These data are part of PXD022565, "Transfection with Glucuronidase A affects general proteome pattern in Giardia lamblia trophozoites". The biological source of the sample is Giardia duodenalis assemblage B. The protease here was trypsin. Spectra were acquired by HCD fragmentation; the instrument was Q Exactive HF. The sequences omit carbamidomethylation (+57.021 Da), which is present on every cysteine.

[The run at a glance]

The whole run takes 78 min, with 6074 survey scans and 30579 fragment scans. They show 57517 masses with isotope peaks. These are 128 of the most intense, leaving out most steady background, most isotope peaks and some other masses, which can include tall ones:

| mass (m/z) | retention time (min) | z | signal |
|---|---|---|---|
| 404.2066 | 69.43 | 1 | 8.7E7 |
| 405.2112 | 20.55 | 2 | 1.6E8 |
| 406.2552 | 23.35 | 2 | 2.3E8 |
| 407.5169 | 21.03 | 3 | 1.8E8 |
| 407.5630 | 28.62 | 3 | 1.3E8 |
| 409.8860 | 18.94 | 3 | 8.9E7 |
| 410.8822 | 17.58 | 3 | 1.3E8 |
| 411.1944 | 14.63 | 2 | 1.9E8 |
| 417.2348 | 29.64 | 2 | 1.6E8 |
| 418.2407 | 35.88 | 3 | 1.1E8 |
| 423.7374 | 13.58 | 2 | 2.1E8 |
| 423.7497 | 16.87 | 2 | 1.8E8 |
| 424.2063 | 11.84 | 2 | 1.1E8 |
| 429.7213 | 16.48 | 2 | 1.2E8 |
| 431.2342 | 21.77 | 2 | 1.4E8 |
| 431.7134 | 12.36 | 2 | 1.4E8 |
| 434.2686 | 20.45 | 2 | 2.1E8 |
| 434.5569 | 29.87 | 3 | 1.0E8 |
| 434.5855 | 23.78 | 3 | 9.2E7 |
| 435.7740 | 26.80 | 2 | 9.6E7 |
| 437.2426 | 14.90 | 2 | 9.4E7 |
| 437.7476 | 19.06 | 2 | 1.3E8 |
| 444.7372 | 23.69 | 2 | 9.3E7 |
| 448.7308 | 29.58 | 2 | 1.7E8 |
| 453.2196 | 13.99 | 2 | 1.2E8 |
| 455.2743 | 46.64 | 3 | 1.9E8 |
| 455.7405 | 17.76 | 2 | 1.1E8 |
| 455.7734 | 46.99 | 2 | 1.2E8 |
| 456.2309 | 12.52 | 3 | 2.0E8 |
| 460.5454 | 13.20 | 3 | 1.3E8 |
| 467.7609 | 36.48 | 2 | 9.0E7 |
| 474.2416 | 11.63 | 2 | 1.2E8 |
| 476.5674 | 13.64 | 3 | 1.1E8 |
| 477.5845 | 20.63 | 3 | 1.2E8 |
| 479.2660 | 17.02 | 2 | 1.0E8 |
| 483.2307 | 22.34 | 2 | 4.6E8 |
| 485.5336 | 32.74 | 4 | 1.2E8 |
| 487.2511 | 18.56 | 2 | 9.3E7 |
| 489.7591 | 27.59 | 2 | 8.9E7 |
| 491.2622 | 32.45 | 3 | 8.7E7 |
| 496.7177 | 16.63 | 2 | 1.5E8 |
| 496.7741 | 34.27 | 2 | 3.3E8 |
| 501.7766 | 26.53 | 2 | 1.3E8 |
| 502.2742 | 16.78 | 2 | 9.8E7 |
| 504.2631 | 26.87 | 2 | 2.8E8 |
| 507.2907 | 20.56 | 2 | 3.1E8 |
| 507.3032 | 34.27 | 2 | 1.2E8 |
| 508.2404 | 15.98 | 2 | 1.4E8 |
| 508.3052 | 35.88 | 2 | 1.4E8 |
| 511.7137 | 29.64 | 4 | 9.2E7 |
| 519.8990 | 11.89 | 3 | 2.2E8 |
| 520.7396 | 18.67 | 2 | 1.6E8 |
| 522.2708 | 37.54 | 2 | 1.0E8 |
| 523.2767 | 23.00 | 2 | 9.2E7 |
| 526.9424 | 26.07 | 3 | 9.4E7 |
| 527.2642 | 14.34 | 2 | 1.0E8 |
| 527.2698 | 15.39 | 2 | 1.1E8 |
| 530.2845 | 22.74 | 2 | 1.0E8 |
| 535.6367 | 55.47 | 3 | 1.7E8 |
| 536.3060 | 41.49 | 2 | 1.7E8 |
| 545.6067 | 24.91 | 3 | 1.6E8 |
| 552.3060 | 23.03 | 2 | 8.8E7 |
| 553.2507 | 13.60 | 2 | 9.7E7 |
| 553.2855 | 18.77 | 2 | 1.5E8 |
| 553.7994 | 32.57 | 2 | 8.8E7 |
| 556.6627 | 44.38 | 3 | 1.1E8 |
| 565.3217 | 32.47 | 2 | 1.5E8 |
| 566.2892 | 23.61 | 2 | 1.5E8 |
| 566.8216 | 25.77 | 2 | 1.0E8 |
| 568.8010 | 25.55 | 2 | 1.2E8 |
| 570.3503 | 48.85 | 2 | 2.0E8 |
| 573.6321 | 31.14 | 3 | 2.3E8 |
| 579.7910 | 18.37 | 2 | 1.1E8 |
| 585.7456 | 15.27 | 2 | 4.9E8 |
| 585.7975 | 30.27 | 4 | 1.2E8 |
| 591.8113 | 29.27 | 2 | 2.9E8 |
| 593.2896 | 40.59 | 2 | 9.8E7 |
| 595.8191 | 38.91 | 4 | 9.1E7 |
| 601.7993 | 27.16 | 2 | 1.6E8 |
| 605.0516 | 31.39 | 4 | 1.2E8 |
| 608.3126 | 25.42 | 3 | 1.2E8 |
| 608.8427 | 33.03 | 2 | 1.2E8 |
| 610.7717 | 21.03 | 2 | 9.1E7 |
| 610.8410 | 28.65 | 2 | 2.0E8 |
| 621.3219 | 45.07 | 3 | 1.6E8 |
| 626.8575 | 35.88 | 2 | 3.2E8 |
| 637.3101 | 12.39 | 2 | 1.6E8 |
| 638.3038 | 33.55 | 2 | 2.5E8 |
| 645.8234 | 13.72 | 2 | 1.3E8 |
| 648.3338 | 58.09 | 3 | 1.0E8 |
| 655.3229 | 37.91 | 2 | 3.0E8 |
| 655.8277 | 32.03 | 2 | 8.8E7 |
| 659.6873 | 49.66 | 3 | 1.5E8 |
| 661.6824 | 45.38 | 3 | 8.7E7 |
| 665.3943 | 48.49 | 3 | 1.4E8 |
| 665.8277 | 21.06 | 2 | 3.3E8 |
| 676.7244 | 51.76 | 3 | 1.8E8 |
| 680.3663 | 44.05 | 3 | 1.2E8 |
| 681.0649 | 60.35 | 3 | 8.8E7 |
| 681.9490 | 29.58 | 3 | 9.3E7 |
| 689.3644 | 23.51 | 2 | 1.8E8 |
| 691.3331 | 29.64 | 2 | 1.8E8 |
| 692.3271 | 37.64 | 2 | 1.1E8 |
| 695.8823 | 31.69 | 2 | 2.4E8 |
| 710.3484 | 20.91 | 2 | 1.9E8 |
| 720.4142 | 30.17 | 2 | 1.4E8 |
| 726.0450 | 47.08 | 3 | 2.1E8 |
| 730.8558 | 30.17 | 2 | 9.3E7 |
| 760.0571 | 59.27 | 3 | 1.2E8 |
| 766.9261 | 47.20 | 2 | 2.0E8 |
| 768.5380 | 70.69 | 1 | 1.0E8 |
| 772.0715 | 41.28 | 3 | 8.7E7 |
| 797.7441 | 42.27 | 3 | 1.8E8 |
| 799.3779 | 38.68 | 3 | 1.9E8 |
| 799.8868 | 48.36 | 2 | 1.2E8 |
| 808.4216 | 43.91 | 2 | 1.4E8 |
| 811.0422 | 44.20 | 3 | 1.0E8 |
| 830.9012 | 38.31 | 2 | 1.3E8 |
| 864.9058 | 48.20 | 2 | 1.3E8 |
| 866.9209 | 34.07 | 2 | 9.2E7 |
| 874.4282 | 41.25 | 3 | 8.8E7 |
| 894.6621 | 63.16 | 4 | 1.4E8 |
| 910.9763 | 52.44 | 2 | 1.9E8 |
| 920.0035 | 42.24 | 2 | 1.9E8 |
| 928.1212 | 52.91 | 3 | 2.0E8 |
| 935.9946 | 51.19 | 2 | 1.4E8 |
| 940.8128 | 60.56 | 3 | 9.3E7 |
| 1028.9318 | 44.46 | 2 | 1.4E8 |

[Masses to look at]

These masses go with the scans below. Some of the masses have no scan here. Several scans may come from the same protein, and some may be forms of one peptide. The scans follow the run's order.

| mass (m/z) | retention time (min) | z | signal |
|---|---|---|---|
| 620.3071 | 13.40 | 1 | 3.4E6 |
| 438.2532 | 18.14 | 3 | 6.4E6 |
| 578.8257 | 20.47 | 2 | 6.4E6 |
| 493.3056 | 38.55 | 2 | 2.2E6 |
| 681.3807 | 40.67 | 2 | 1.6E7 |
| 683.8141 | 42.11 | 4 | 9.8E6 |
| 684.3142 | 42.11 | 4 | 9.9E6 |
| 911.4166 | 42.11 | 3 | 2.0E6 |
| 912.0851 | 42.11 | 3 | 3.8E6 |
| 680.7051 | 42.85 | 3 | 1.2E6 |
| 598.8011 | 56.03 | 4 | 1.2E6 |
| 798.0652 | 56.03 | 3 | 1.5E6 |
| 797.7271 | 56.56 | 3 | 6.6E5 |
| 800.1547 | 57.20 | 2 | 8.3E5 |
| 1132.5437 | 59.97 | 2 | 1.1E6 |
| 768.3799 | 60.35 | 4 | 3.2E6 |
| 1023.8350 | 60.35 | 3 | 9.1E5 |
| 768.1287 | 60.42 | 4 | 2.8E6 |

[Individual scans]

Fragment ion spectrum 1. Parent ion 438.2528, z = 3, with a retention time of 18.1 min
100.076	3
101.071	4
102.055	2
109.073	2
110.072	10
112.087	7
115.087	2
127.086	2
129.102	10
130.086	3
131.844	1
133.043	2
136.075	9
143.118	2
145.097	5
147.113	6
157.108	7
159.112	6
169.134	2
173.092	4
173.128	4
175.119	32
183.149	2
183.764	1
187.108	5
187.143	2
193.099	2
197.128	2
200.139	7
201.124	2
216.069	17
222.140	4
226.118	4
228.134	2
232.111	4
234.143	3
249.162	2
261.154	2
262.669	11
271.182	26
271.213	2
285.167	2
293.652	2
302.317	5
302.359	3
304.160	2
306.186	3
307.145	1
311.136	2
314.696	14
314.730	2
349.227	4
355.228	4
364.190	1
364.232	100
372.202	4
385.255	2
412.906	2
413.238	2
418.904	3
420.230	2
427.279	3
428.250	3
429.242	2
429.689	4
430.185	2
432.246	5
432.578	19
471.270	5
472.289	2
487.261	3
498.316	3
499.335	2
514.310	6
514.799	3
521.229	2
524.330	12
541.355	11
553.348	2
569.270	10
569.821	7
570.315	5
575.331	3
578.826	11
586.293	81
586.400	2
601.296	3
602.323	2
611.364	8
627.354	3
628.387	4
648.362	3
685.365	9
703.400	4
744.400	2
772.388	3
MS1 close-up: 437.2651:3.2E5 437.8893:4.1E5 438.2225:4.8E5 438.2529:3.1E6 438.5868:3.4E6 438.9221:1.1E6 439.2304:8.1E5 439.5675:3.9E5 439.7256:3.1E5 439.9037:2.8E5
Proposed peptides:
* RQSVDVSPLRR, 99%
Source protein: SSU ribosomal protein S7P/S5 (QR46_4271, A0A132NNV5)
Explained peaks:
| m/z | ion |
|---|---|
| 101.071 | immonium Q |
| 112.087 | immonium R-NH3 |
| 157.108 | y1-H2O |
| 159.112 | internal SV-CO |
| 175.119 | y1 |
| 187.108 | internal SV |
| 262.669 | y4-NH3++ |
| 271.182 | y4++ |
| 285.167 | b2 |
| 293.652 | b5++ |
| 306.186 | y5-NH3++ |
| 314.696 | y5++ |
| 355.228 | y6-H2O++ |
| 364.232 | y6++ |
| 372.202 | b3 |
| 413.238 | y7-NH3++ |
| 427.279 | y3-NH3 |
| 432.246 | precursor-H2O+++ |
| 432.578 | precursor-NH3+++ |
| 471.270 | b4 |
| 514.799 | y9++ |
| 524.330 | y4-NH3 |
| 541.355 | y4 |
| 569.270 | b5-NH3 |
| 569.821 | b10++ |
| 570.315 | y10-NH3++ |
| 578.826 | y10++ |
| 586.293 | b5 |
| 611.364 | y5-NH3 |
| 628.387 | y5 |
| 685.365 | b6 |
| 744.400 | a7 |
| 772.388 | b7 |

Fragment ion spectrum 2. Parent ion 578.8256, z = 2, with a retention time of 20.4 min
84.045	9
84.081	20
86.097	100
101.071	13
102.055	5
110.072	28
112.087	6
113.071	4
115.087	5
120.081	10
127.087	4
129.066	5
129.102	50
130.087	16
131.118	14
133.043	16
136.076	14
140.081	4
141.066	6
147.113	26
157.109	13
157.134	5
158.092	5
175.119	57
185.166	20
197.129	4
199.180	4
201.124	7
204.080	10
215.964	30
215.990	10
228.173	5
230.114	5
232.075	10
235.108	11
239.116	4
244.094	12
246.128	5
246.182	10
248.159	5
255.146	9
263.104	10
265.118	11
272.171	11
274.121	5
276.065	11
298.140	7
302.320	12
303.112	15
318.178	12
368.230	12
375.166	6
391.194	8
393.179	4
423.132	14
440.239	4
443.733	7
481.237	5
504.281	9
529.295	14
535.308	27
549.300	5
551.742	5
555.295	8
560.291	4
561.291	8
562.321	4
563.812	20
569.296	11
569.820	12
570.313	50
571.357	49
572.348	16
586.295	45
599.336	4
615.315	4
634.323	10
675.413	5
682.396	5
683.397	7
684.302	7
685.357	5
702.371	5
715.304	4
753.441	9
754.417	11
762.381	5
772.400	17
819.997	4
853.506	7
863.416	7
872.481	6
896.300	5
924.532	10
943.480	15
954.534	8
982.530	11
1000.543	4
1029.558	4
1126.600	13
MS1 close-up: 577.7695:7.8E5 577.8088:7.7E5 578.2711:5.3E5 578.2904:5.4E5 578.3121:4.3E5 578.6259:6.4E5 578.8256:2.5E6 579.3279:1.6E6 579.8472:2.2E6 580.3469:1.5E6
Compared with scan 1, this peptide measures about 156.10 Da lighter. Shared peaks include that scan's b5, b6, b7 and y1.
Proposed peptides:
* RQSVDVSPLR, 99%
Source protein: SSU ribosomal protein S7P/S5 (QR46_4271, A0A132NNV5)
Explained peaks:
| m/z | ion |
|---|---|
| 84.045 | immonium Q-NH3 |
| 86.097 | immonium L/I |
| 101.071 | immonium Q |
| 112.087 | immonium R-NH3 |
| 157.109 | y1-H2O |
| 158.092 | y1-NH3 |
| 175.119 | y1 |
| 368.230 | y3-NH3 |
| 569.820 | precursor-H2O++ |
| 570.313 | precursor-NH3++ |
| 571.357 | y5 |
| 586.295 | b5 |
| 685.357 | b6 |
| 772.400 | b7 |
| 872.481 | y8 |
| 954.534 | a9 |
| 982.530 | b9 |
| 1000.543 | y9 |

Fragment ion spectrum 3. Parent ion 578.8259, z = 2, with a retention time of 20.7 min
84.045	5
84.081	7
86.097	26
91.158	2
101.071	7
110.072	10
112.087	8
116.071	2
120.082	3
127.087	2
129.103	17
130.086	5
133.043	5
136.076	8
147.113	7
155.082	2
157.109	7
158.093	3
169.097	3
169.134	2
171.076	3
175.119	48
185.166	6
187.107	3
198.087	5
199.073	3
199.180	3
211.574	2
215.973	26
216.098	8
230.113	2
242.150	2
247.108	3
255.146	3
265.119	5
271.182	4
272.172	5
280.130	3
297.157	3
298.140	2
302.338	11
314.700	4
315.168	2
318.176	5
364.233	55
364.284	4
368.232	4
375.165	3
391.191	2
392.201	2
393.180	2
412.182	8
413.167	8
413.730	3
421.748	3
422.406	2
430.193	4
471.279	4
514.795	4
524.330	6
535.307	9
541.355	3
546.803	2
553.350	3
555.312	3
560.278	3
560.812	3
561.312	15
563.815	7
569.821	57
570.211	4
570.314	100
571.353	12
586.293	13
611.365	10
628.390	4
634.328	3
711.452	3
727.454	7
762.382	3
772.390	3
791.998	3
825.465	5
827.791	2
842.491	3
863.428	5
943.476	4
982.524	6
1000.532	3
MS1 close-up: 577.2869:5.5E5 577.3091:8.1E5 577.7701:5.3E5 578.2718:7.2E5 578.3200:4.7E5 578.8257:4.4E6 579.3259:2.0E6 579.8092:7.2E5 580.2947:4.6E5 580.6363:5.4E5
Compared with scan 1, this peptide measures about 156.10 Da lighter. The peaks in common include scan 1's y1, y4, y5, y5++, y6++ and y9++. Shifted by that mass: that scan's b3 to 216.098 (b2 here), b4 to 315.168 (b3 here), b5 to 430.193 (b4 here).
Proposed peptides:
* QSVDVSPLRR, 99%
Source protein: SSU ribosomal protein S7P/S5 (QR46_4271, A0A132NNV5)
Explained peaks:
| m/z | ion |
|---|---|
| 84.045 | immonium Q-NH3 |
| 86.097 | immonium L/I |
| 101.071 | a1 |
| 112.087 | immonium R-NH3 |
| 157.109 | y1-H2O |
| 158.093 | y1-NH3 |
| 169.097 | internal SV-H2O |
| 175.119 | y1 |
| 187.107 | internal SV |
| 198.087 | b2-H2O |
| 199.073 | b2-NH3 |
| 216.098 | b2 |
| 297.157 | b3-H2O |
| 298.140 | b3-NH3 |
| 314.700 | y5++ |
| 315.168 | b3 |
| 364.233 | y6++ |
| 412.182 | b4-H2O |
| 413.167 | b4-NH3 |
| 421.748 | y7++ |
| 430.193 | b4 |
| 471.279 | y8++ |
| 514.795 | y9++ |
| 524.330 | y4-NH3 |
| 541.355 | y4 |
| 569.821 | precursor-H2O++ |
| 570.314 | precursor-NH3++ |
| 611.365 | y5-NH3 |
| 628.390 | y5 |
| 727.454 | y6 |
| 825.465 | y7-NH3 |
| 842.491 | y7 |
| 982.524 | b9 |

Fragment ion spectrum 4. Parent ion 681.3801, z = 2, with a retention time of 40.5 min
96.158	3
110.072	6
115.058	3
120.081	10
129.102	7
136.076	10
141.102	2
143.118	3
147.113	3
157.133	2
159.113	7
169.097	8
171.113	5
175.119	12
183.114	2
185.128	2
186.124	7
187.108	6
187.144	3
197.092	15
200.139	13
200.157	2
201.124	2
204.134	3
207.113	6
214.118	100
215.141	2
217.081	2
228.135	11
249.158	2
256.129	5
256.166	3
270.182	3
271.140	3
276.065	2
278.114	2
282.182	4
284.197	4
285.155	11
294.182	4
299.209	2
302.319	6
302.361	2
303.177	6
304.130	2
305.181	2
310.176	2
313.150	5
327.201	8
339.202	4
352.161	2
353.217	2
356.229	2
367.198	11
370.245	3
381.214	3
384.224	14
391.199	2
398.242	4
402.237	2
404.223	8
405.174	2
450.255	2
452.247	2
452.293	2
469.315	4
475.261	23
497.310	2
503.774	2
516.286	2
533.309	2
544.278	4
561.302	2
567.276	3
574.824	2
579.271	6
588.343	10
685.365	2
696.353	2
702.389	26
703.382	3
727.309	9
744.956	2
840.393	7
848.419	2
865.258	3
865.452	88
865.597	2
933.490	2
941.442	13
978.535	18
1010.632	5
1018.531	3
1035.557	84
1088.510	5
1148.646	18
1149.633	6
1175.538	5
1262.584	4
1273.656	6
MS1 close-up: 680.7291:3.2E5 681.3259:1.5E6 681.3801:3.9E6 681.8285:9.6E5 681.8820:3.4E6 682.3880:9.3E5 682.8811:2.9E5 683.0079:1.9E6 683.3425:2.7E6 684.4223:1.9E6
Proposed peptides:
* VNLGIYNIATGAR, 50%
* VNIGIYNIATGAR, 50%
These differ only by I and L, which have the same mass.
Source protein: SSU ribosomal protein S7P/S5 (QR46_4271, A0A132NNV5)
Explained peaks, assuming the first:
| m/z | ion |
|---|---|
| 136.076 | immonium Y |
| 143.118 | internal LG-CO |
| 157.133 | internal IA-CO |
| 171.113 | internal LG |
| 175.119 | y1 |
| 185.128 | internal IA |
| 186.124 | a2 |
| 197.092 | b2-NH3 |
| 200.139 | internal NL-CO |
| 214.118 | b2 |
| 228.135 | internal NL |
| 278.114 | internal YN |
| 284.197 | internal LGI |
| 285.155 | internal NLG |
| 299.209 | a3 |
| 303.177 | y3 |
| 310.176 | b3-NH3 |
| 327.201 | b3 |
| 356.229 | a4 |
| 367.198 | b4-NH3 |
| 384.224 | b4 |
| 391.199 | internal IYN |
| 398.242 | internal NLGI |
| 404.223 | y4 |
| 469.315 | a5 |
| 475.261 | y5 |
| 497.310 | b5 |
| 574.824 | y11++ |
| 588.343 | y6 |
| 685.365 | y7-NH3 |
| 702.389 | y7 |
| 848.419 | y8-NH3 |
| 865.452 | y8 |
| 978.535 | y9 |
| 1018.531 | y10-NH3 |
| 1035.557 | y10 |
| 1148.646 | y11 |
Probable second peptide in the scan: VSSFTLCDFTGK (2+), giving y1 147.113, b2 187.108, y2 204.134, y3 305.181, y4 452.247, y5 567.276, y6 727.309, y7 840.393, y8 941.442, y9 1088.510, y10 1175.538

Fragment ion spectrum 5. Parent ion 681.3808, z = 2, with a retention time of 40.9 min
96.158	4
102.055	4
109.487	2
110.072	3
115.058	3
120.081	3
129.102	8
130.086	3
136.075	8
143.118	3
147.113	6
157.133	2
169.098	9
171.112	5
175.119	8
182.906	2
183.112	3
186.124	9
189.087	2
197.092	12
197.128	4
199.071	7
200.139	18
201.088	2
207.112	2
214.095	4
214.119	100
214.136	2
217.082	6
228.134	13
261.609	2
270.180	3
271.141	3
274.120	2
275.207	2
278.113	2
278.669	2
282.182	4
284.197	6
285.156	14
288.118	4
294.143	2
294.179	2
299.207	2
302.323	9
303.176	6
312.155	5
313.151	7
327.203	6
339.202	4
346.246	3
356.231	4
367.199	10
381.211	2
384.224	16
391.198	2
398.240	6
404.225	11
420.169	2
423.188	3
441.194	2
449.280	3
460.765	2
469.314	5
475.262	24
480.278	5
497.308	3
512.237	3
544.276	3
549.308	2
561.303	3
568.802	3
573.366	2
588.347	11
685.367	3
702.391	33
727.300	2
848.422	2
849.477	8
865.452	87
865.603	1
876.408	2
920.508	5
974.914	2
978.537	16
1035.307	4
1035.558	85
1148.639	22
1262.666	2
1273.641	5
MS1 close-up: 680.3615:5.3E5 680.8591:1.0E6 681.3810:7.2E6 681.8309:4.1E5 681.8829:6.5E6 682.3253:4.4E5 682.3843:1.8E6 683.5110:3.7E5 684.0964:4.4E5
Proposed peptides:
* VNLGIYNIATGAR, 50%
* VNIGIYNIATGAR, 50%
These differ only by I and L, which have the same mass.
Source protein: SSU ribosomal protein S7P/S5 (QR46_4271, A0A132NNV5)
Explained peaks, assuming the first:
| m/z | ion |
|---|---|
| 136.075 | immonium Y |
| 143.118 | internal LG-CO |
| 171.112 | internal LG |
| 175.119 | y1 |
| 186.124 | a2 |
| 197.092 | b2-NH3 |
| 200.139 | internal NL-CO |
| 214.119 | b2 |
| 228.134 | internal NL |
| 278.113 | internal YN |
| 284.197 | internal LGI |
| 285.156 | internal NLG |
| 299.207 | a3 |
| 303.176 | y3 |
| 327.203 | b3 |
| 356.231 | a4 |
| 367.199 | b4-NH3 |
| 384.224 | b4 |
| 391.198 | internal IYN |
| 398.240 | internal NLGI |
| 404.225 | y4 |
| 469.314 | a5 |
| 475.262 | y5 |
| 480.278 | b5-NH3 |
| 497.308 | b5 |
| 588.347 | y6 |
| 685.367 | y7-NH3 |
| 702.391 | y7 |
| 848.422 | y8-NH3 |
| 865.452 | y8 |
| 978.537 | y9 |
| 1035.558 | y10 |
| 1148.639 | y11 |

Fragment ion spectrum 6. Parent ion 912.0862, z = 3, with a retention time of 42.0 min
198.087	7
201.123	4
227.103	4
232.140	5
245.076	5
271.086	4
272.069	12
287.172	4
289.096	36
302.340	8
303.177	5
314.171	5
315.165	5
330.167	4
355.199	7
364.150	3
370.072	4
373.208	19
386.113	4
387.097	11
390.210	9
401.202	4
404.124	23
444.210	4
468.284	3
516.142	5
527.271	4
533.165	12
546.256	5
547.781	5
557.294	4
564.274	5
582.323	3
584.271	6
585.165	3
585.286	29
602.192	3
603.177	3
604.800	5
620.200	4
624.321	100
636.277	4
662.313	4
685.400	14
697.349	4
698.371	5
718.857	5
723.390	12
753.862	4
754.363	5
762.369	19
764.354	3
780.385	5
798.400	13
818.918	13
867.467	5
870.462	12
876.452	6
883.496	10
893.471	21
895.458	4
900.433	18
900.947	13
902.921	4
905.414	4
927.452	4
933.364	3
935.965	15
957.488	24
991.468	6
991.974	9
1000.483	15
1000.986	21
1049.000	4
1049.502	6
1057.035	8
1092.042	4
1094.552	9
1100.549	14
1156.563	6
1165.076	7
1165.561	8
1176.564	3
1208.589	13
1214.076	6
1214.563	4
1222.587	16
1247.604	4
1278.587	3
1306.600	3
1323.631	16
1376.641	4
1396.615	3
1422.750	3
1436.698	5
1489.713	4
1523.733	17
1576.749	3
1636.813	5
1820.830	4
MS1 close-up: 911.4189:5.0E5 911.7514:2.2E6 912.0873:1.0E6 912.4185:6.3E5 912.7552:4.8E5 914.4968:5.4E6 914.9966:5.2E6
Proposed peptides:
* CQDESLEAYISIDNHSFVPHSAGR with an M+2 precursor, 99%
Source protein: SSU ribosomal protein S7P/S5 (QR46_4271, A0A132NNV5)
Explained peaks:
| m/z | ion |
|---|---|
| 201.123 | internal SL |
| 232.140 | y2 |
| 245.076 | internal DE |
| 271.086 | b2-H2O |
| 272.069 | b2-NH3 |
| 289.096 | b2 |
| 303.177 | y3 |
| 314.171 | internal LEA |
| 330.167 | internal ESL |
| 364.150 | internal EAY |
| 386.113 | b3-H2O |
| 387.097 | b3-NH3 |
| 390.210 | y4 |
| 401.202 | internal SLEA |
| 404.124 | b3 |
| 516.142 | b4-NH3 |
| 527.271 | y5 |
| 533.165 | b4 |
| 547.781 | y10++ |
| 602.192 | b5-H2O |
| 603.177 | b5-NH3 |
| 604.800 | y11++ |
| 620.200 | b5 |
| 624.321 | y6 |
| 662.313 | y12++ |
| 718.857 | y13++ |
| 723.390 | y7 |
| 753.862 | y14-NH3++ |
| 754.363 | y14-NH3++ isotope |
| 762.369 | y14++ |
| 818.918 | y15++ |
| 870.462 | y8 |
| 900.433 | y16++ |
| 905.414 | precursor-H2O+++ |
| 927.452 | y17-NH3++ |
| 933.364 | b8 |
| 935.965 | y17++ |
| 957.488 | y9 |
| 991.468 | y18-H2O++ |
| 991.974 | y18-NH3++ |
| 1000.483 | y18++ |
| 1000.986 | y18++ isotope |
| 1057.035 | y19++ |
| 1092.042 | y20-NH3++ |
| 1094.552 | y10 |
| 1100.549 | y20++ |
| 1156.563 | y21-NH3++ |
| 1165.076 | y21++ |
| 1208.589 | y11 |
| 1214.076 | y22-NH3++ |
| 1222.587 | y22++ |
| 1306.600 | y12-NH3 |
| 1323.631 | y12 |
| 1436.698 | y13 |
| 1523.733 | y14 |
| 1636.813 | y15 |

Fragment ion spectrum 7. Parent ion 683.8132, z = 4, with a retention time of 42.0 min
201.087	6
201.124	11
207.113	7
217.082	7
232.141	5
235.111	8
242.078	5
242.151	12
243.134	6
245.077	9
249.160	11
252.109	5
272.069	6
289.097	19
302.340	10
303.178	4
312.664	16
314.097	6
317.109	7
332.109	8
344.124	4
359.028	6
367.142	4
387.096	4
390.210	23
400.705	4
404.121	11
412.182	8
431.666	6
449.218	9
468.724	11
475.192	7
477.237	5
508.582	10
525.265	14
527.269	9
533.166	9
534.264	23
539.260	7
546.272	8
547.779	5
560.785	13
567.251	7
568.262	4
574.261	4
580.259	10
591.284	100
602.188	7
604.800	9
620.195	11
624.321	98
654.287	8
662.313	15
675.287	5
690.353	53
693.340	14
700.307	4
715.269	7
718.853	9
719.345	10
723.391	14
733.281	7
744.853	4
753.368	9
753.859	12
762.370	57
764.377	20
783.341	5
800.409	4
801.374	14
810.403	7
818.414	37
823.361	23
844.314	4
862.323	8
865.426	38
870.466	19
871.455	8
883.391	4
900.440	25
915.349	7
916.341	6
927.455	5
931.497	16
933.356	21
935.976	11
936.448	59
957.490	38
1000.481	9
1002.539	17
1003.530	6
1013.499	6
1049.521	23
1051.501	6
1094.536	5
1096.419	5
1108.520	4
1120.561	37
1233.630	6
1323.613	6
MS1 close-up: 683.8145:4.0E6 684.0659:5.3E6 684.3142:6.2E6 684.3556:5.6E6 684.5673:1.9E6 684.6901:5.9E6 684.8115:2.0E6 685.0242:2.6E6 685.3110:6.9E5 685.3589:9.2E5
Proposed peptides:
* CQDESLEAYISIDNHSFVPHSAGR, 99%
Source protein: SSU ribosomal protein S7P/S5 (QR46_4271, A0A132NNV5)
Explained peaks:
| m/z | ion |
|---|---|
| 201.087 | internal EA |
| 201.124 | internal SL |
| 217.082 | internal ES |
| 232.141 | y2 |
| 243.134 | internal LE |
| 245.077 | internal DE |
| 252.109 | internal NH |
| 272.069 | b2-NH3 |
| 289.097 | b2 |
| 303.178 | y3 |
| 312.664 | y6++ |
| 314.097 | internal DES-H2O |
| 332.109 | internal DES |
| 387.096 | b3-NH3 |
| 390.210 | y4 |
| 404.121 | b3 |
| 477.237 | internal LEAY |
| 508.582 | y14+++ |
| 527.269 | y5 |
| 533.166 | b4 |
| 539.260 | y10-NH3++ |
| 546.272 | y15+++ |
| 547.779 | y10++ |
| 602.188 | b5-H2O |
| 604.800 | y11++ |
| 620.195 | b5 |
| 624.321 | y6 |
| 662.313 | y12++ |
| 715.269 | b6-H2O |
| 718.853 | y13++ |
| 723.391 | y7 |
| 733.281 | b6 |
| 753.368 | y14-H2O++ |
| 753.859 | y14-NH3++ |
| 762.370 | y14++ |
| 810.403 | y15-NH3++ |
| 844.314 | b7-H2O |
| 862.323 | b7 |
| 870.466 | y8 |
| 900.440 | y16++ |
| 915.349 | b8-H2O |
| 916.341 | b8-NH3 |
| 927.455 | y17-NH3++ |
| 933.356 | b8 |
| 935.976 | y17++ |
| 957.490 | y9 |
| 1000.481 | y18++ |
| 1094.536 | y10 |
| 1096.419 | b9 |
| 1323.613 | y12 |

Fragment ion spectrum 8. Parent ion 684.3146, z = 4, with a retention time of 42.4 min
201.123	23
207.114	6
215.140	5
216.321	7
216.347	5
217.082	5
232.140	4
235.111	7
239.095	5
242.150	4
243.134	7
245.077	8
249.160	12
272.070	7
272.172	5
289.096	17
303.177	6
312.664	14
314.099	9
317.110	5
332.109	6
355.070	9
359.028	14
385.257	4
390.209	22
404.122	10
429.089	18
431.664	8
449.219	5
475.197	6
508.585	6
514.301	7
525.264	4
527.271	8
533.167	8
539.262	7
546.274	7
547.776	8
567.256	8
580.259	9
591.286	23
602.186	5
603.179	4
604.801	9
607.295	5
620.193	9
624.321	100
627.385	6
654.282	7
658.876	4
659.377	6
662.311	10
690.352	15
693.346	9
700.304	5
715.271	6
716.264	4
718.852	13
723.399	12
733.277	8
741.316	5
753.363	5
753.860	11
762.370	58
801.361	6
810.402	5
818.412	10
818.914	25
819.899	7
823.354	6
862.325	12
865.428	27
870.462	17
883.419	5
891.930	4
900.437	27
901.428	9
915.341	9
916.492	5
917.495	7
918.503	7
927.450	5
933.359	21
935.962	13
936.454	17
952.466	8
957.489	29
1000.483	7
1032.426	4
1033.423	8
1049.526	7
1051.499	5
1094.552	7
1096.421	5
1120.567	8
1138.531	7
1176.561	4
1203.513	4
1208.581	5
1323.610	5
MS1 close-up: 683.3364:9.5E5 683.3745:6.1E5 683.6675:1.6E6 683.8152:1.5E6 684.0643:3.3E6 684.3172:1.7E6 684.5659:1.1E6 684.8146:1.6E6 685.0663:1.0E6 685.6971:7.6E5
Proposed peptides:
* CQDESLEAYISIDNHSFVPHSAGR with an M+2 precursor, 99%
Source protein: SSU ribosomal protein S7P/S5 (QR46_4271, A0A132NNV5)
Explained peaks:
| m/z | ion |
|---|---|
| 201.123 | internal SL |
| 215.140 | internal LE-CO |
| 217.082 | internal ES |
| 232.140 | y2 |
| 243.134 | internal LE |
| 245.077 | internal DE |
| 272.070 | b2-NH3 |
| 289.096 | b2 |
| 303.177 | y3 |
| 312.664 | y6++ |
| 314.099 | internal DES-H2O |
| 332.109 | internal DES |
| 390.209 | y4 |
| 404.122 | b3 |
| 508.585 | y14+++ |
| 527.271 | y5 |
| 533.167 | b4 |
| 539.262 | y10-NH3++ |
| 546.274 | y15+++ |
| 547.776 | y10++ |
| 602.186 | b5-H2O |
| 603.179 | b5-NH3 |
| 604.801 | y11++ |
| 607.295 | y6-NH3 |
| 620.193 | b5 |
| 624.321 | y6 |
| 662.311 | y12++ |
| 715.271 | b6-H2O |
| 716.264 | b6-NH3 |
| 718.852 | y13++ |
| 723.399 | y7 |
| 733.277 | b6 |
| 753.363 | y14-H2O++ |
| 753.860 | y14-NH3++ |
| 762.370 | y14++ |
| 810.402 | y15-NH3++ |
| 818.914 | y15++ |
| 862.325 | b7 |
| 870.462 | y8 |
| 891.930 | y16-NH3++ |
| 900.437 | y16++ |
| 915.341 | b8-H2O |
| 927.450 | y17-NH3++ |
| 933.359 | b8 |
| 935.962 | y17++ |
| 957.489 | y9 |
| 1000.483 | y18++ |
| 1094.552 | y10 |
| 1096.421 | b9 |
| 1208.581 | y11 |
| 1323.610 | y12 |

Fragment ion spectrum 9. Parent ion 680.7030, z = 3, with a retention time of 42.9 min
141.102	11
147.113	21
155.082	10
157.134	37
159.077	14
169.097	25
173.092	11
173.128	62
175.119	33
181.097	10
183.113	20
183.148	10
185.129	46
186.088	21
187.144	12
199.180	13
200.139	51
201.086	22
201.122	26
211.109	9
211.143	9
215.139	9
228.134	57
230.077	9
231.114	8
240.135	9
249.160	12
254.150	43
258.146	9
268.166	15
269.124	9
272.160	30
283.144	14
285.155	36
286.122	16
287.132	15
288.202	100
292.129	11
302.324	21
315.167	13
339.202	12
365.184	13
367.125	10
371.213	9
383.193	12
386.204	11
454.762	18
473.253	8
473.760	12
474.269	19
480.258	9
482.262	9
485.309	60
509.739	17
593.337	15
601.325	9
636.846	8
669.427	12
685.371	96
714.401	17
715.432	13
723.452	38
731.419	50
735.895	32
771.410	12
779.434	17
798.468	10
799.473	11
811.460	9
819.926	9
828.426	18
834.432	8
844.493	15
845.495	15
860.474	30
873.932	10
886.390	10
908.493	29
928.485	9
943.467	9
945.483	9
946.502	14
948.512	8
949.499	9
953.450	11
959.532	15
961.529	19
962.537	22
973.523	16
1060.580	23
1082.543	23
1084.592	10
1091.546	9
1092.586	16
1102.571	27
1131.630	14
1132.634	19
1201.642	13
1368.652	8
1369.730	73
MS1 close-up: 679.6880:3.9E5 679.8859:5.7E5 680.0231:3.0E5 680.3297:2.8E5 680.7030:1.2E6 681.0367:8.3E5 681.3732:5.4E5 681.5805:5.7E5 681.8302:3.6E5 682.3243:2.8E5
Proposed peptides:
* IASINATPAVEEELKADLR, 99%
Explained peaks:
| m/z | ion |
|---|---|
| 157.134 | a2 |
| 175.119 | y1 |
| 185.129 | b2 |
| 254.150 | b3-H2O |
| 268.166 | internal PAV |
| 269.124 | internal NAT-H2O |
| 272.160 | b3 |
| 287.132 | internal NAT |
| 288.202 | y2 |
| 315.167 | internal SIN |
| 386.204 | y3-NH3 |
| 474.269 | y4 |
| 482.262 | b5-NH3 |
| 601.325 | y10++ |
| 636.846 | y11++ |
| 685.371 | y12++ |
| 735.895 | y13++ |
| 771.410 | y14++ |
| 819.926 | y15-NH3++ |
| 828.426 | y15++ |
| 844.493 | y7 |
| 845.495 | y7 isotope |
| 928.485 | y17++ |
| 973.523 | y8 |
| 1102.571 | y9 |
| 1201.642 | y10 |
| 1369.730 | y12 |

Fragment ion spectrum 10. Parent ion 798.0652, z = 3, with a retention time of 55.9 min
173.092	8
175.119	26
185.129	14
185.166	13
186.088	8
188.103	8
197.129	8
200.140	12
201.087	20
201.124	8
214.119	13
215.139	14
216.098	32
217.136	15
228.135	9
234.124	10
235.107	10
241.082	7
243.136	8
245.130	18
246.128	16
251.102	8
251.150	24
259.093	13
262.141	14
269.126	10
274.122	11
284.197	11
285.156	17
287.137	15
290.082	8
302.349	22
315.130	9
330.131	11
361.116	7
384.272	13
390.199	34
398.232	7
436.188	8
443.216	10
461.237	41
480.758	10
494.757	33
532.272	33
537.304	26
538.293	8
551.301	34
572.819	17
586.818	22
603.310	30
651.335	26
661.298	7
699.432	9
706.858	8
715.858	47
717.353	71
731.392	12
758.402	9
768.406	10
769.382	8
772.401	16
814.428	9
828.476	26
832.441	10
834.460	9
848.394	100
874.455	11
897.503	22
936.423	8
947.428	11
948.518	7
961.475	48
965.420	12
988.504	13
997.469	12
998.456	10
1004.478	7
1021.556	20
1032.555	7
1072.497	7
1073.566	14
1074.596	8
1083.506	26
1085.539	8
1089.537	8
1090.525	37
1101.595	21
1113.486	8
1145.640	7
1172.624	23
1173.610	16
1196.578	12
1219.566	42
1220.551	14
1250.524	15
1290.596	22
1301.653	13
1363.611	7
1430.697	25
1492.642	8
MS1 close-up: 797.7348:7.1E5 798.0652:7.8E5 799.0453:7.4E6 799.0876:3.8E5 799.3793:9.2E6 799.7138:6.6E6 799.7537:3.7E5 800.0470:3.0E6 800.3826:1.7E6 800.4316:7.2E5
Proposed peptides:
* KVRPFAECLAEEIMNAAAGADK with an M+1 precursor, 99%
Source protein: SSU ribosomal protein S7P/S5 (QR46_4271, A0A132NNV5)
Explained peaks:
| m/z | ion |
|---|---|
| 173.092 | internal AE-CO |
| 185.129 | internal LA |
| 186.088 | internal NA |
| 201.087 | internal AE |
| 214.119 | internal AAA |
| 215.139 | internal EI-CO |
| 241.082 | internal EE-H2O |
| 243.136 | internal EI |
| 245.130 | internal PF |
| 246.128 | internal CL-CO |
| 259.093 | internal EE |
| 262.141 | y2 |
| 274.122 | internal CL |
| 290.082 | internal EC |
| 315.130 | internal AGAD |
| 330.131 | internal AEE |
| 361.116 | internal AEC |
| 384.272 | b3 |
| 390.199 | y4 |
| 443.216 | internal LAEE |
| 461.237 | y5 |
| 494.757 | b8++ |
| 532.272 | y6 |
| 551.301 | b9++ |
| 586.818 | b10++ |
| 603.310 | y7 |
| 651.335 | b11++ |
| 699.432 | b6 |
| 706.858 | b12-H2O++ |
| 715.858 | b12++ |
| 717.353 | y8 |
| 772.401 | b13++ |
| 828.476 | b7 |
| 848.394 | y9 |
| 947.428 | y18-NH3++ |
| 961.475 | y10 |
| 988.504 | b8 |
| 1090.525 | y11 |
| 1101.595 | b9 |
| 1172.624 | b10 |
| 1219.566 | y12 |
| 1290.596 | y13 |
| 1301.653 | b11 |
| 1430.697 | b12 |

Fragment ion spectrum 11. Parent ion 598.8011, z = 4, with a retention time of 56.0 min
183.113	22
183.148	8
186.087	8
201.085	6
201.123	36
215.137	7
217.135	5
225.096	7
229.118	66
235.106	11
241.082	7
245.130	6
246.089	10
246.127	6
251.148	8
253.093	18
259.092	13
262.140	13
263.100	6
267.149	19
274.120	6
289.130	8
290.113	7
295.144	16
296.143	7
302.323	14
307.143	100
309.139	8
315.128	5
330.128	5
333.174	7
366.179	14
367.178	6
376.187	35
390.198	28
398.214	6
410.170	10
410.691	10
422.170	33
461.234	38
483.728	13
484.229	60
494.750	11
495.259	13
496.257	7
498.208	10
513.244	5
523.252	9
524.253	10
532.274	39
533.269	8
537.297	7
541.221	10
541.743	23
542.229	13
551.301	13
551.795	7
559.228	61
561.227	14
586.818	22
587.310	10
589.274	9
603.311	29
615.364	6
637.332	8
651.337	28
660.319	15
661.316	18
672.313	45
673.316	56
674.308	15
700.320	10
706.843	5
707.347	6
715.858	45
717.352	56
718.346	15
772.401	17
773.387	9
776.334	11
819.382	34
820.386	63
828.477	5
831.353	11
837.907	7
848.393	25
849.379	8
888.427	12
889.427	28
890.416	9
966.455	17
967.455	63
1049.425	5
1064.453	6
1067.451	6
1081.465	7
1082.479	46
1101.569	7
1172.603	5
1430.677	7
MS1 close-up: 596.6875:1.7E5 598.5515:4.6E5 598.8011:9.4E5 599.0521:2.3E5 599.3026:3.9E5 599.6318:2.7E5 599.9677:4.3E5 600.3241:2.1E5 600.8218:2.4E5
Proposed peptides:
* KVRPFAECLAEEIMNAAAGADK with an M+1 precursor, 99%
Source protein: SSU ribosomal protein S7P/S5 (QR46_4271, A0A132NNV5)
Explained peaks:
| m/z | ion |
|---|---|
| 262.140 | y2 |
| 315.128 | internal AGAD |
| 330.128 | internal AEE |
| 333.174 | y3 |
| 390.198 | y4 |
| 461.234 | y5 |
| 494.750 | b8++ |
| 532.274 | y6 |
| 551.301 | b9++ |
| 586.818 | b10++ |
| 603.311 | y7 |
| 651.337 | b11++ |
| 700.320 | y8-NH3 |
| 706.843 | b12-H2O++ |
| 707.347 | b12-NH3++ |
| 715.858 | b12++ |
| 717.352 | y8 |
| 772.401 | b13++ |
| 828.477 | b7 |
| 831.353 | y9-NH3 |
| 837.907 | b14++ |
| 848.393 | y9 |
| 1101.569 | b9 |
| 1172.603 | b10 |

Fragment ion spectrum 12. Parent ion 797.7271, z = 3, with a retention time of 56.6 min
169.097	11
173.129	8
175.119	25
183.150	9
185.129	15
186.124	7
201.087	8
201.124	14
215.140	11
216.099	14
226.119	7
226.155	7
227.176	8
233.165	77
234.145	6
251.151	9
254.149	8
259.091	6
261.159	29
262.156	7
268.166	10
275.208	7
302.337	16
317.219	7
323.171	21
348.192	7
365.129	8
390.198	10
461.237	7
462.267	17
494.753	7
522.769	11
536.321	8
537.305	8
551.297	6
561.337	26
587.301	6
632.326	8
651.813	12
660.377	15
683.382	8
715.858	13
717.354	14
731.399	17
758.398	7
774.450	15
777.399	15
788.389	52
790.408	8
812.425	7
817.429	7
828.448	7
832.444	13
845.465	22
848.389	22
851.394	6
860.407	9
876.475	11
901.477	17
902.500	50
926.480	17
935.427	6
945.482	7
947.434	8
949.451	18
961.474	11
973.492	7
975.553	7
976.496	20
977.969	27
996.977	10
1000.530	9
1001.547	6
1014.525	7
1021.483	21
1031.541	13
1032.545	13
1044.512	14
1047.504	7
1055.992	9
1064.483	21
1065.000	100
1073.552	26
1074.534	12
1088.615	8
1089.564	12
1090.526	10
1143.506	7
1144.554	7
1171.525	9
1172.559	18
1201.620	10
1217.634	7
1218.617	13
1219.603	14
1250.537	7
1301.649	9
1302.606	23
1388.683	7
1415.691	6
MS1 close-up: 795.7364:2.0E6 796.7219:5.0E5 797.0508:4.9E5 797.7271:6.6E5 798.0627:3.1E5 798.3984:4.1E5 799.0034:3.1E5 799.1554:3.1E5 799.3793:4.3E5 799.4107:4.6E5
Proposed peptides: no confident match

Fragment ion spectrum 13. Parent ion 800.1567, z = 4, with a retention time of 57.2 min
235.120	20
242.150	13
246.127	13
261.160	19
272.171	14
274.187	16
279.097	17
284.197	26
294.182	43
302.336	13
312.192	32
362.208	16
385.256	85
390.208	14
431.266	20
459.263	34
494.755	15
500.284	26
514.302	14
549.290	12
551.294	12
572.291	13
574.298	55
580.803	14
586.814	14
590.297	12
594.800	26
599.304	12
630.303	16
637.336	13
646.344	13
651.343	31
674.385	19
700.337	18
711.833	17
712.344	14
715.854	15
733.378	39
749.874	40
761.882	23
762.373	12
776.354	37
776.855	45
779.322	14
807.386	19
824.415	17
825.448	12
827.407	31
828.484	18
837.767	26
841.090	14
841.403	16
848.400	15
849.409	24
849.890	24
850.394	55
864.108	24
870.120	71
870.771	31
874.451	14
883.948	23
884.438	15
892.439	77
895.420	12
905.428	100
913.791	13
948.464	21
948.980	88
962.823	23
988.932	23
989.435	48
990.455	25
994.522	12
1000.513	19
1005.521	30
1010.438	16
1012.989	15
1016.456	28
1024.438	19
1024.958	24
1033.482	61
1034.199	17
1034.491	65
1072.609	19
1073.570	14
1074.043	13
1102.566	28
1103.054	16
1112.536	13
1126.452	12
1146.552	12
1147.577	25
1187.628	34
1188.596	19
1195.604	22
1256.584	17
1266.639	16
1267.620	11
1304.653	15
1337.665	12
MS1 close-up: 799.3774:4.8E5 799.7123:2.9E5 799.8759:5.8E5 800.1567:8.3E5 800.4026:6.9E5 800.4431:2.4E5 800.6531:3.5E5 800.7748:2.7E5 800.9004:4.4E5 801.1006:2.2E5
Proposed peptides:
* KVRPFAECLAEEIMNAAAGADKSYAISQR with an M+1 precursor, 90%
Source protein: SSU ribosomal protein S7P/S5 (QR46_4271, A0A132NNV5)
Explained peaks:
| m/z | ion |
|---|---|
| 390.208 | y3 |
| 494.755 | b8++ |
| 551.294 | b9++ |
| 586.814 | b10++ |
| 651.343 | b11++ |
| 715.854 | b12++ |
| 761.882 | y15++ |
| 807.386 | y7-NH3 |
| 824.415 | y7 |
| 827.407 | y16++ |
| 883.948 | y17++ |
| 948.464 | y18++ |
| 1012.989 | y19++ |
| 1195.604 | y11 |
| 1266.639 | y12 |
| 1337.665 | y13 |

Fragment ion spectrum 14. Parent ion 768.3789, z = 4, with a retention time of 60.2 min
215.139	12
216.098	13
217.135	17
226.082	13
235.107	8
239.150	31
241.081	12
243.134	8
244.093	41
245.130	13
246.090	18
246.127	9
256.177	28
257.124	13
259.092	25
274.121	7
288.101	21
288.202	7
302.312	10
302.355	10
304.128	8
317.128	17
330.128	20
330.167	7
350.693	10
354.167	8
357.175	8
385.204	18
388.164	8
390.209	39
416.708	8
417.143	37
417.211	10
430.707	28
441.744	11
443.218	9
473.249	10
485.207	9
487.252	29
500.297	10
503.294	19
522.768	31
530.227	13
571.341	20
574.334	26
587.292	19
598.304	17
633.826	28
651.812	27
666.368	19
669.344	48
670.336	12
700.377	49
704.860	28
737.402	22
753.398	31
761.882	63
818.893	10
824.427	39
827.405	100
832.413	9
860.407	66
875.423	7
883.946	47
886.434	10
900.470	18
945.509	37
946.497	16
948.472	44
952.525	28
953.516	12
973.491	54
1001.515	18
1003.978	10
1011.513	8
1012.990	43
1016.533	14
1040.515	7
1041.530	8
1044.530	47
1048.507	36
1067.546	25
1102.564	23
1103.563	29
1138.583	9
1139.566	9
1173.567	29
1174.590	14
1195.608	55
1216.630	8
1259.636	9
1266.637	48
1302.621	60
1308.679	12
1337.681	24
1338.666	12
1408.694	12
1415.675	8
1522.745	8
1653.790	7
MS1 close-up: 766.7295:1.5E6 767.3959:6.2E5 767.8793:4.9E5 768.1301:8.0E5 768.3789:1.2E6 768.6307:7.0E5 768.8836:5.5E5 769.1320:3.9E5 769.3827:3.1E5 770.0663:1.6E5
Proposed peptides:
* VRPFAECLAEEIMNAAAGADKSYAISQR with an M+2 precursor, 99%
Source protein: SSU ribosomal protein S7P/S5 (QR46_4271, A0A132NNV5)
Explained peaks:
| m/z | ion |
|---|---|
| 215.139 | internal EI-CO |
| 216.098 | internal SQ |
| 217.135 | internal PF-CO |
| 235.107 | internal YA |
| 239.150 | b2-NH3 |
| 241.081 | internal EE-H2O |
| 243.134 | internal EI |
| 244.093 | internal GAD |
| 245.130 | internal PF |
| 246.090 | internal MN |
| 246.127 | internal CL-CO |
| 256.177 | b2 |
| 257.124 | internal NAA |
| 259.092 | internal EE |
| 274.121 | internal CL |
| 317.128 | internal MNA |
| 330.128 | internal AEE |
| 350.693 | b6++ |
| 388.164 | internal MNAA |
| 390.209 | y3 |
| 430.707 | b7++ |
| 487.252 | b8++ |
| 500.297 | b4 |
| 503.294 | y4 |
| 522.768 | b9++ |
| 571.341 | b5 |
| 574.334 | y5 |
| 587.292 | b10++ |
| 598.304 | y11++ |
| 633.826 | y12++ |
| 651.812 | b11++ |
| 669.344 | y13++ |
| 700.377 | b6 |
| 704.860 | y14++ |
| 761.882 | y15++ |
| 818.893 | y16-NH3++ |
| 824.427 | y7 |
| 827.405 | y16++ |
| 832.413 | a7 |
| 860.407 | b7 |
| 883.946 | y17++ |
| 948.472 | y18++ |
| 952.525 | y8 |
| 973.491 | b8 |
| 1003.978 | y19-H2O++ |
| 1012.990 | y19++ |
| 1016.533 | a9 |
| 1044.530 | b9 |
| 1048.507 | y20++ |
| 1067.546 | y9 |
| 1138.583 | y10 |
| 1173.567 | b10 |
| 1195.608 | y11 |
| 1266.637 | y12 |
| 1302.621 | b11 |
| 1337.681 | y13 |
| 1653.790 | y16 |

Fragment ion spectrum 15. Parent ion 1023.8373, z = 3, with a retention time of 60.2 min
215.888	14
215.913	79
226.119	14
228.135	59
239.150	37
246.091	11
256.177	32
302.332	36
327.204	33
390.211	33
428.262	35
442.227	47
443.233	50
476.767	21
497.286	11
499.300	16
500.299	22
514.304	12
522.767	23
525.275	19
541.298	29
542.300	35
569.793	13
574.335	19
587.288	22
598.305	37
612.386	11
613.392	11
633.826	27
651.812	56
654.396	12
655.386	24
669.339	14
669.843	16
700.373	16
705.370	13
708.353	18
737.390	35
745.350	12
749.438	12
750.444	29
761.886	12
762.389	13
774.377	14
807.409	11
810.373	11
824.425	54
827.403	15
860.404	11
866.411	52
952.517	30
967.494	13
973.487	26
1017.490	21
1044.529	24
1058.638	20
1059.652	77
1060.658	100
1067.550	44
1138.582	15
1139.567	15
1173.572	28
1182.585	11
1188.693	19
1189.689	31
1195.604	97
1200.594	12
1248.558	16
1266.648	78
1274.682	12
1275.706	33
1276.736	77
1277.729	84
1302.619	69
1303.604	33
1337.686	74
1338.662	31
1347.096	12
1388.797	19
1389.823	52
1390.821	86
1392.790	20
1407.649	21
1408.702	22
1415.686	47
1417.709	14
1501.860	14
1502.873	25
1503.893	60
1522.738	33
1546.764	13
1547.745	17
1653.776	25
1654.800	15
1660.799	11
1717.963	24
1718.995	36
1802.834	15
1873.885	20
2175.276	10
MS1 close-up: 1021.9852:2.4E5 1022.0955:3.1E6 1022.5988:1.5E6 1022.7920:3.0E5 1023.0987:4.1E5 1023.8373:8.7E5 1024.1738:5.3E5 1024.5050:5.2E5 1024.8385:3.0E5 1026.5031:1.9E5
Proposed peptides:
* VRPFAECLAEEIMNAAAGADKSYAISQR with an M+1 precursor, 99%
Source protein: SSU ribosomal protein S7P/S5 (QR46_4271, A0A132NNV5)
Explained peaks:
| m/z | ion |
|---|---|
| 239.150 | b2-NH3 |
| 246.091 | internal MN |
| 256.177 | b2 |
| 390.211 | y3 |
| 476.767 | y8++ |
| 500.299 | b4 |
| 522.767 | b9++ |
| 525.275 | y9-H2O++ |
| 569.793 | y10++ |
| 574.335 | y5 |
| 587.288 | b10++ |
| 598.305 | y11++ |
| 633.826 | y12++ |
| 651.812 | b11++ |
| 669.339 | y13++ |
| 669.843 | y13++ isotope |
| 700.373 | b6 |
| 708.353 | b12++ |
| 737.390 | y6 |
| 761.886 | y15++ |
| 762.389 | y15++ isotope |
| 807.409 | y7-NH3 |
| 824.425 | y7 |
| 827.403 | y16++ |
| 860.404 | b7 |
| 866.411 | b15++ |
| 952.517 | y8 |
| 973.487 | b8 |
| 1017.490 | precursor-H2O+++ |
| 1044.529 | b9 |
| 1067.550 | y9 |
| 1138.582 | y10 |
| 1173.572 | b10 |
| 1195.604 | y11 |
| 1266.648 | y12 |
| 1302.619 | b11 |
| 1337.686 | y13 |
| 1408.702 | y14 |
| 1415.686 | b12 |
| 1522.738 | y15 |
| 1546.764 | b13 |
| 1653.776 | y16 |
| 1660.799 | b14 |
| 1802.834 | b16 |
| 1873.885 | b17 |

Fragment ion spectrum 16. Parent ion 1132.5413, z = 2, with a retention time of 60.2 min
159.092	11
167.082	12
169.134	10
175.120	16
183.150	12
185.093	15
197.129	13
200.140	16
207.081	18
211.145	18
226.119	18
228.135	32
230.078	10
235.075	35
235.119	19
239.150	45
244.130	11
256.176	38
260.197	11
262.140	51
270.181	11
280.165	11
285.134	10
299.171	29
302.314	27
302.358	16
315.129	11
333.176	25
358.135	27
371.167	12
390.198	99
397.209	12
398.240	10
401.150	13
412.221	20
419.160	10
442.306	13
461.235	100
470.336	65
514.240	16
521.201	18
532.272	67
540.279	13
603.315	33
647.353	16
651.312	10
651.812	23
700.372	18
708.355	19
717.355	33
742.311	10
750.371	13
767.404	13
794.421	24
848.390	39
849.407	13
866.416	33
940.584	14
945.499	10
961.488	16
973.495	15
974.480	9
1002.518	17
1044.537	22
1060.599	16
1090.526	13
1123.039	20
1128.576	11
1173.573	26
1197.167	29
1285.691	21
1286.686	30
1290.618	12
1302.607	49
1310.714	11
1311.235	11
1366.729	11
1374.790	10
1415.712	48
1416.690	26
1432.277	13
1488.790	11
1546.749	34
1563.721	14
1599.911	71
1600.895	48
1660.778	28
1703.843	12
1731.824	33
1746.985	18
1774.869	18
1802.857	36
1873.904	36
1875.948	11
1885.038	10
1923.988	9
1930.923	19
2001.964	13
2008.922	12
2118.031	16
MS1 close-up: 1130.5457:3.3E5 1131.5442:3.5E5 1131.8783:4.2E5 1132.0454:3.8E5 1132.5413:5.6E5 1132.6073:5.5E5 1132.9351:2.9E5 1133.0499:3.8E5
Proposed peptides:
* VRPFAECLAEEIMNAAAGADK with an M+1 precursor, 99%
Source protein: SSU ribosomal protein S7P/S5 (QR46_4271, A0A132NNV5)
Explained peaks:
| m/z | ion |
|---|---|
| 239.150 | b2-NH3 |
| 244.130 | y2-H2O |
| 256.176 | b2 |
| 262.140 | y2 |
| 315.129 | internal AGAD |
| 333.176 | y3 |
| 390.198 | y4 |
| 461.235 | y5 |
| 532.272 | y6 |
| 603.315 | y7 |
| 651.812 | b11++ |
| 700.372 | b6 |
| 708.355 | b12++ |
| 717.355 | y8 |
| 848.390 | y9 |
| 866.416 | b15++ |
| 945.499 | a8 |
| 961.488 | y10 |
| 973.495 | b8 |
| 1044.537 | b9 |
| 1090.526 | y11 |
| 1123.039 | precursor-H2O++ |
| 1173.573 | b10 |
| 1290.618 | y13 |
| 1302.607 | b11 |
| 1415.712 | b12 |
| 1546.749 | b13 |
| 1563.721 | y15 |
| 1660.778 | b14 |
| 1731.824 | b15 |
| 1774.869 | a16 |
| 1802.857 | b16 |
| 1873.904 | b17 |
| 1930.923 | b18 |
| 2001.964 | b19 |

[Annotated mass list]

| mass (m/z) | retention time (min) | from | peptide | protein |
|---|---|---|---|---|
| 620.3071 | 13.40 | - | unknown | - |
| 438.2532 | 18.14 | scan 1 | RQSVDVSPLRR | SSU ribosomal protein S7P/S5 (A0A132NNV5) |
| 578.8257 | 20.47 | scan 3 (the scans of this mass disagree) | QSVDVSPLRR | SSU ribosomal protein S7P/S5 (A0A132NNV5) |
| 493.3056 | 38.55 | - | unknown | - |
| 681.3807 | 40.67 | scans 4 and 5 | VNLGIYNIATGAR (I or L uncertain) | SSU ribosomal protein S7P/S5 (A0A132NNV5) |
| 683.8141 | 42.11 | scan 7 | CQDESLEAYISIDNHSFVPHSAGR | SSU ribosomal protein S7P/S5 (A0A132NNV5) |
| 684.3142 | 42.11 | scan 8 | CQDESLEAYISIDNHSFVPHSAGR with an M+2 precursor | SSU ribosomal protein S7P/S5 (A0A132NNV5) |
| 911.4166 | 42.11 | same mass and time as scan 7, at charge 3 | CQDESLEAYISIDNHSFVPHSAGR | SSU ribosomal protein S7P/S5 (A0A132NNV5) |
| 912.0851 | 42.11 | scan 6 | CQDESLEAYISIDNHSFVPHSAGR with an M+2 precursor | SSU ribosomal protein S7P/S5 (A0A132NNV5) |
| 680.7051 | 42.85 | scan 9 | IASINATPAVEEELKADLR | - |
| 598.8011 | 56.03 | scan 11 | KVRPFAECLAEEIMNAAAGADK with an M+1 precursor | SSU ribosomal protein S7P/S5 (A0A132NNV5) |
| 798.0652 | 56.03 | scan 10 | KVRPFAECLAEEIMNAAAGADK with an M+1 precursor | SSU ribosomal protein S7P/S5 (A0A132NNV5) |
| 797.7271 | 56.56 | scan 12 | unknown | - |
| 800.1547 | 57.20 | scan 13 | KVRPFAECLAEEIMNAAAGADKSYAISQR with an M+1 precursor | SSU ribosomal protein S7P/S5 (A0A132NNV5) |
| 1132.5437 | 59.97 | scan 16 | VRPFAECLAEEIMNAAAGADK with an M+1 precursor | SSU ribosomal protein S7P/S5 (A0A132NNV5) |
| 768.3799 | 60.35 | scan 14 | VRPFAECLAEEIMNAAAGADKSYAISQR with an M+2 precursor | SSU ribosomal protein S7P/S5 (A0A132NNV5) |
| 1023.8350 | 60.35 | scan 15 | VRPFAECLAEEIMNAAAGADKSYAISQR with an M+1 precursor | SSU ribosomal protein S7P/S5 (A0A132NNV5) |
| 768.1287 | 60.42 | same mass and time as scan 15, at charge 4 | VRPFAECLAEEIMNAAAGADKSYAISQR with an M+1 precursor | SSU ribosomal protein S7P/S5 (A0A132NNV5) |

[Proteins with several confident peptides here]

- Scans 1, 2, 3, 4, 5, 6, 7, 8, 10, 11, 13, 14, 15 and 16: 9 peptides of SSU ribosomal protein S7P/S5 (QR46_4271, A0A132NNV5). These scans cover residues 36-59, 140-163 and 169-197 of its 208 residues.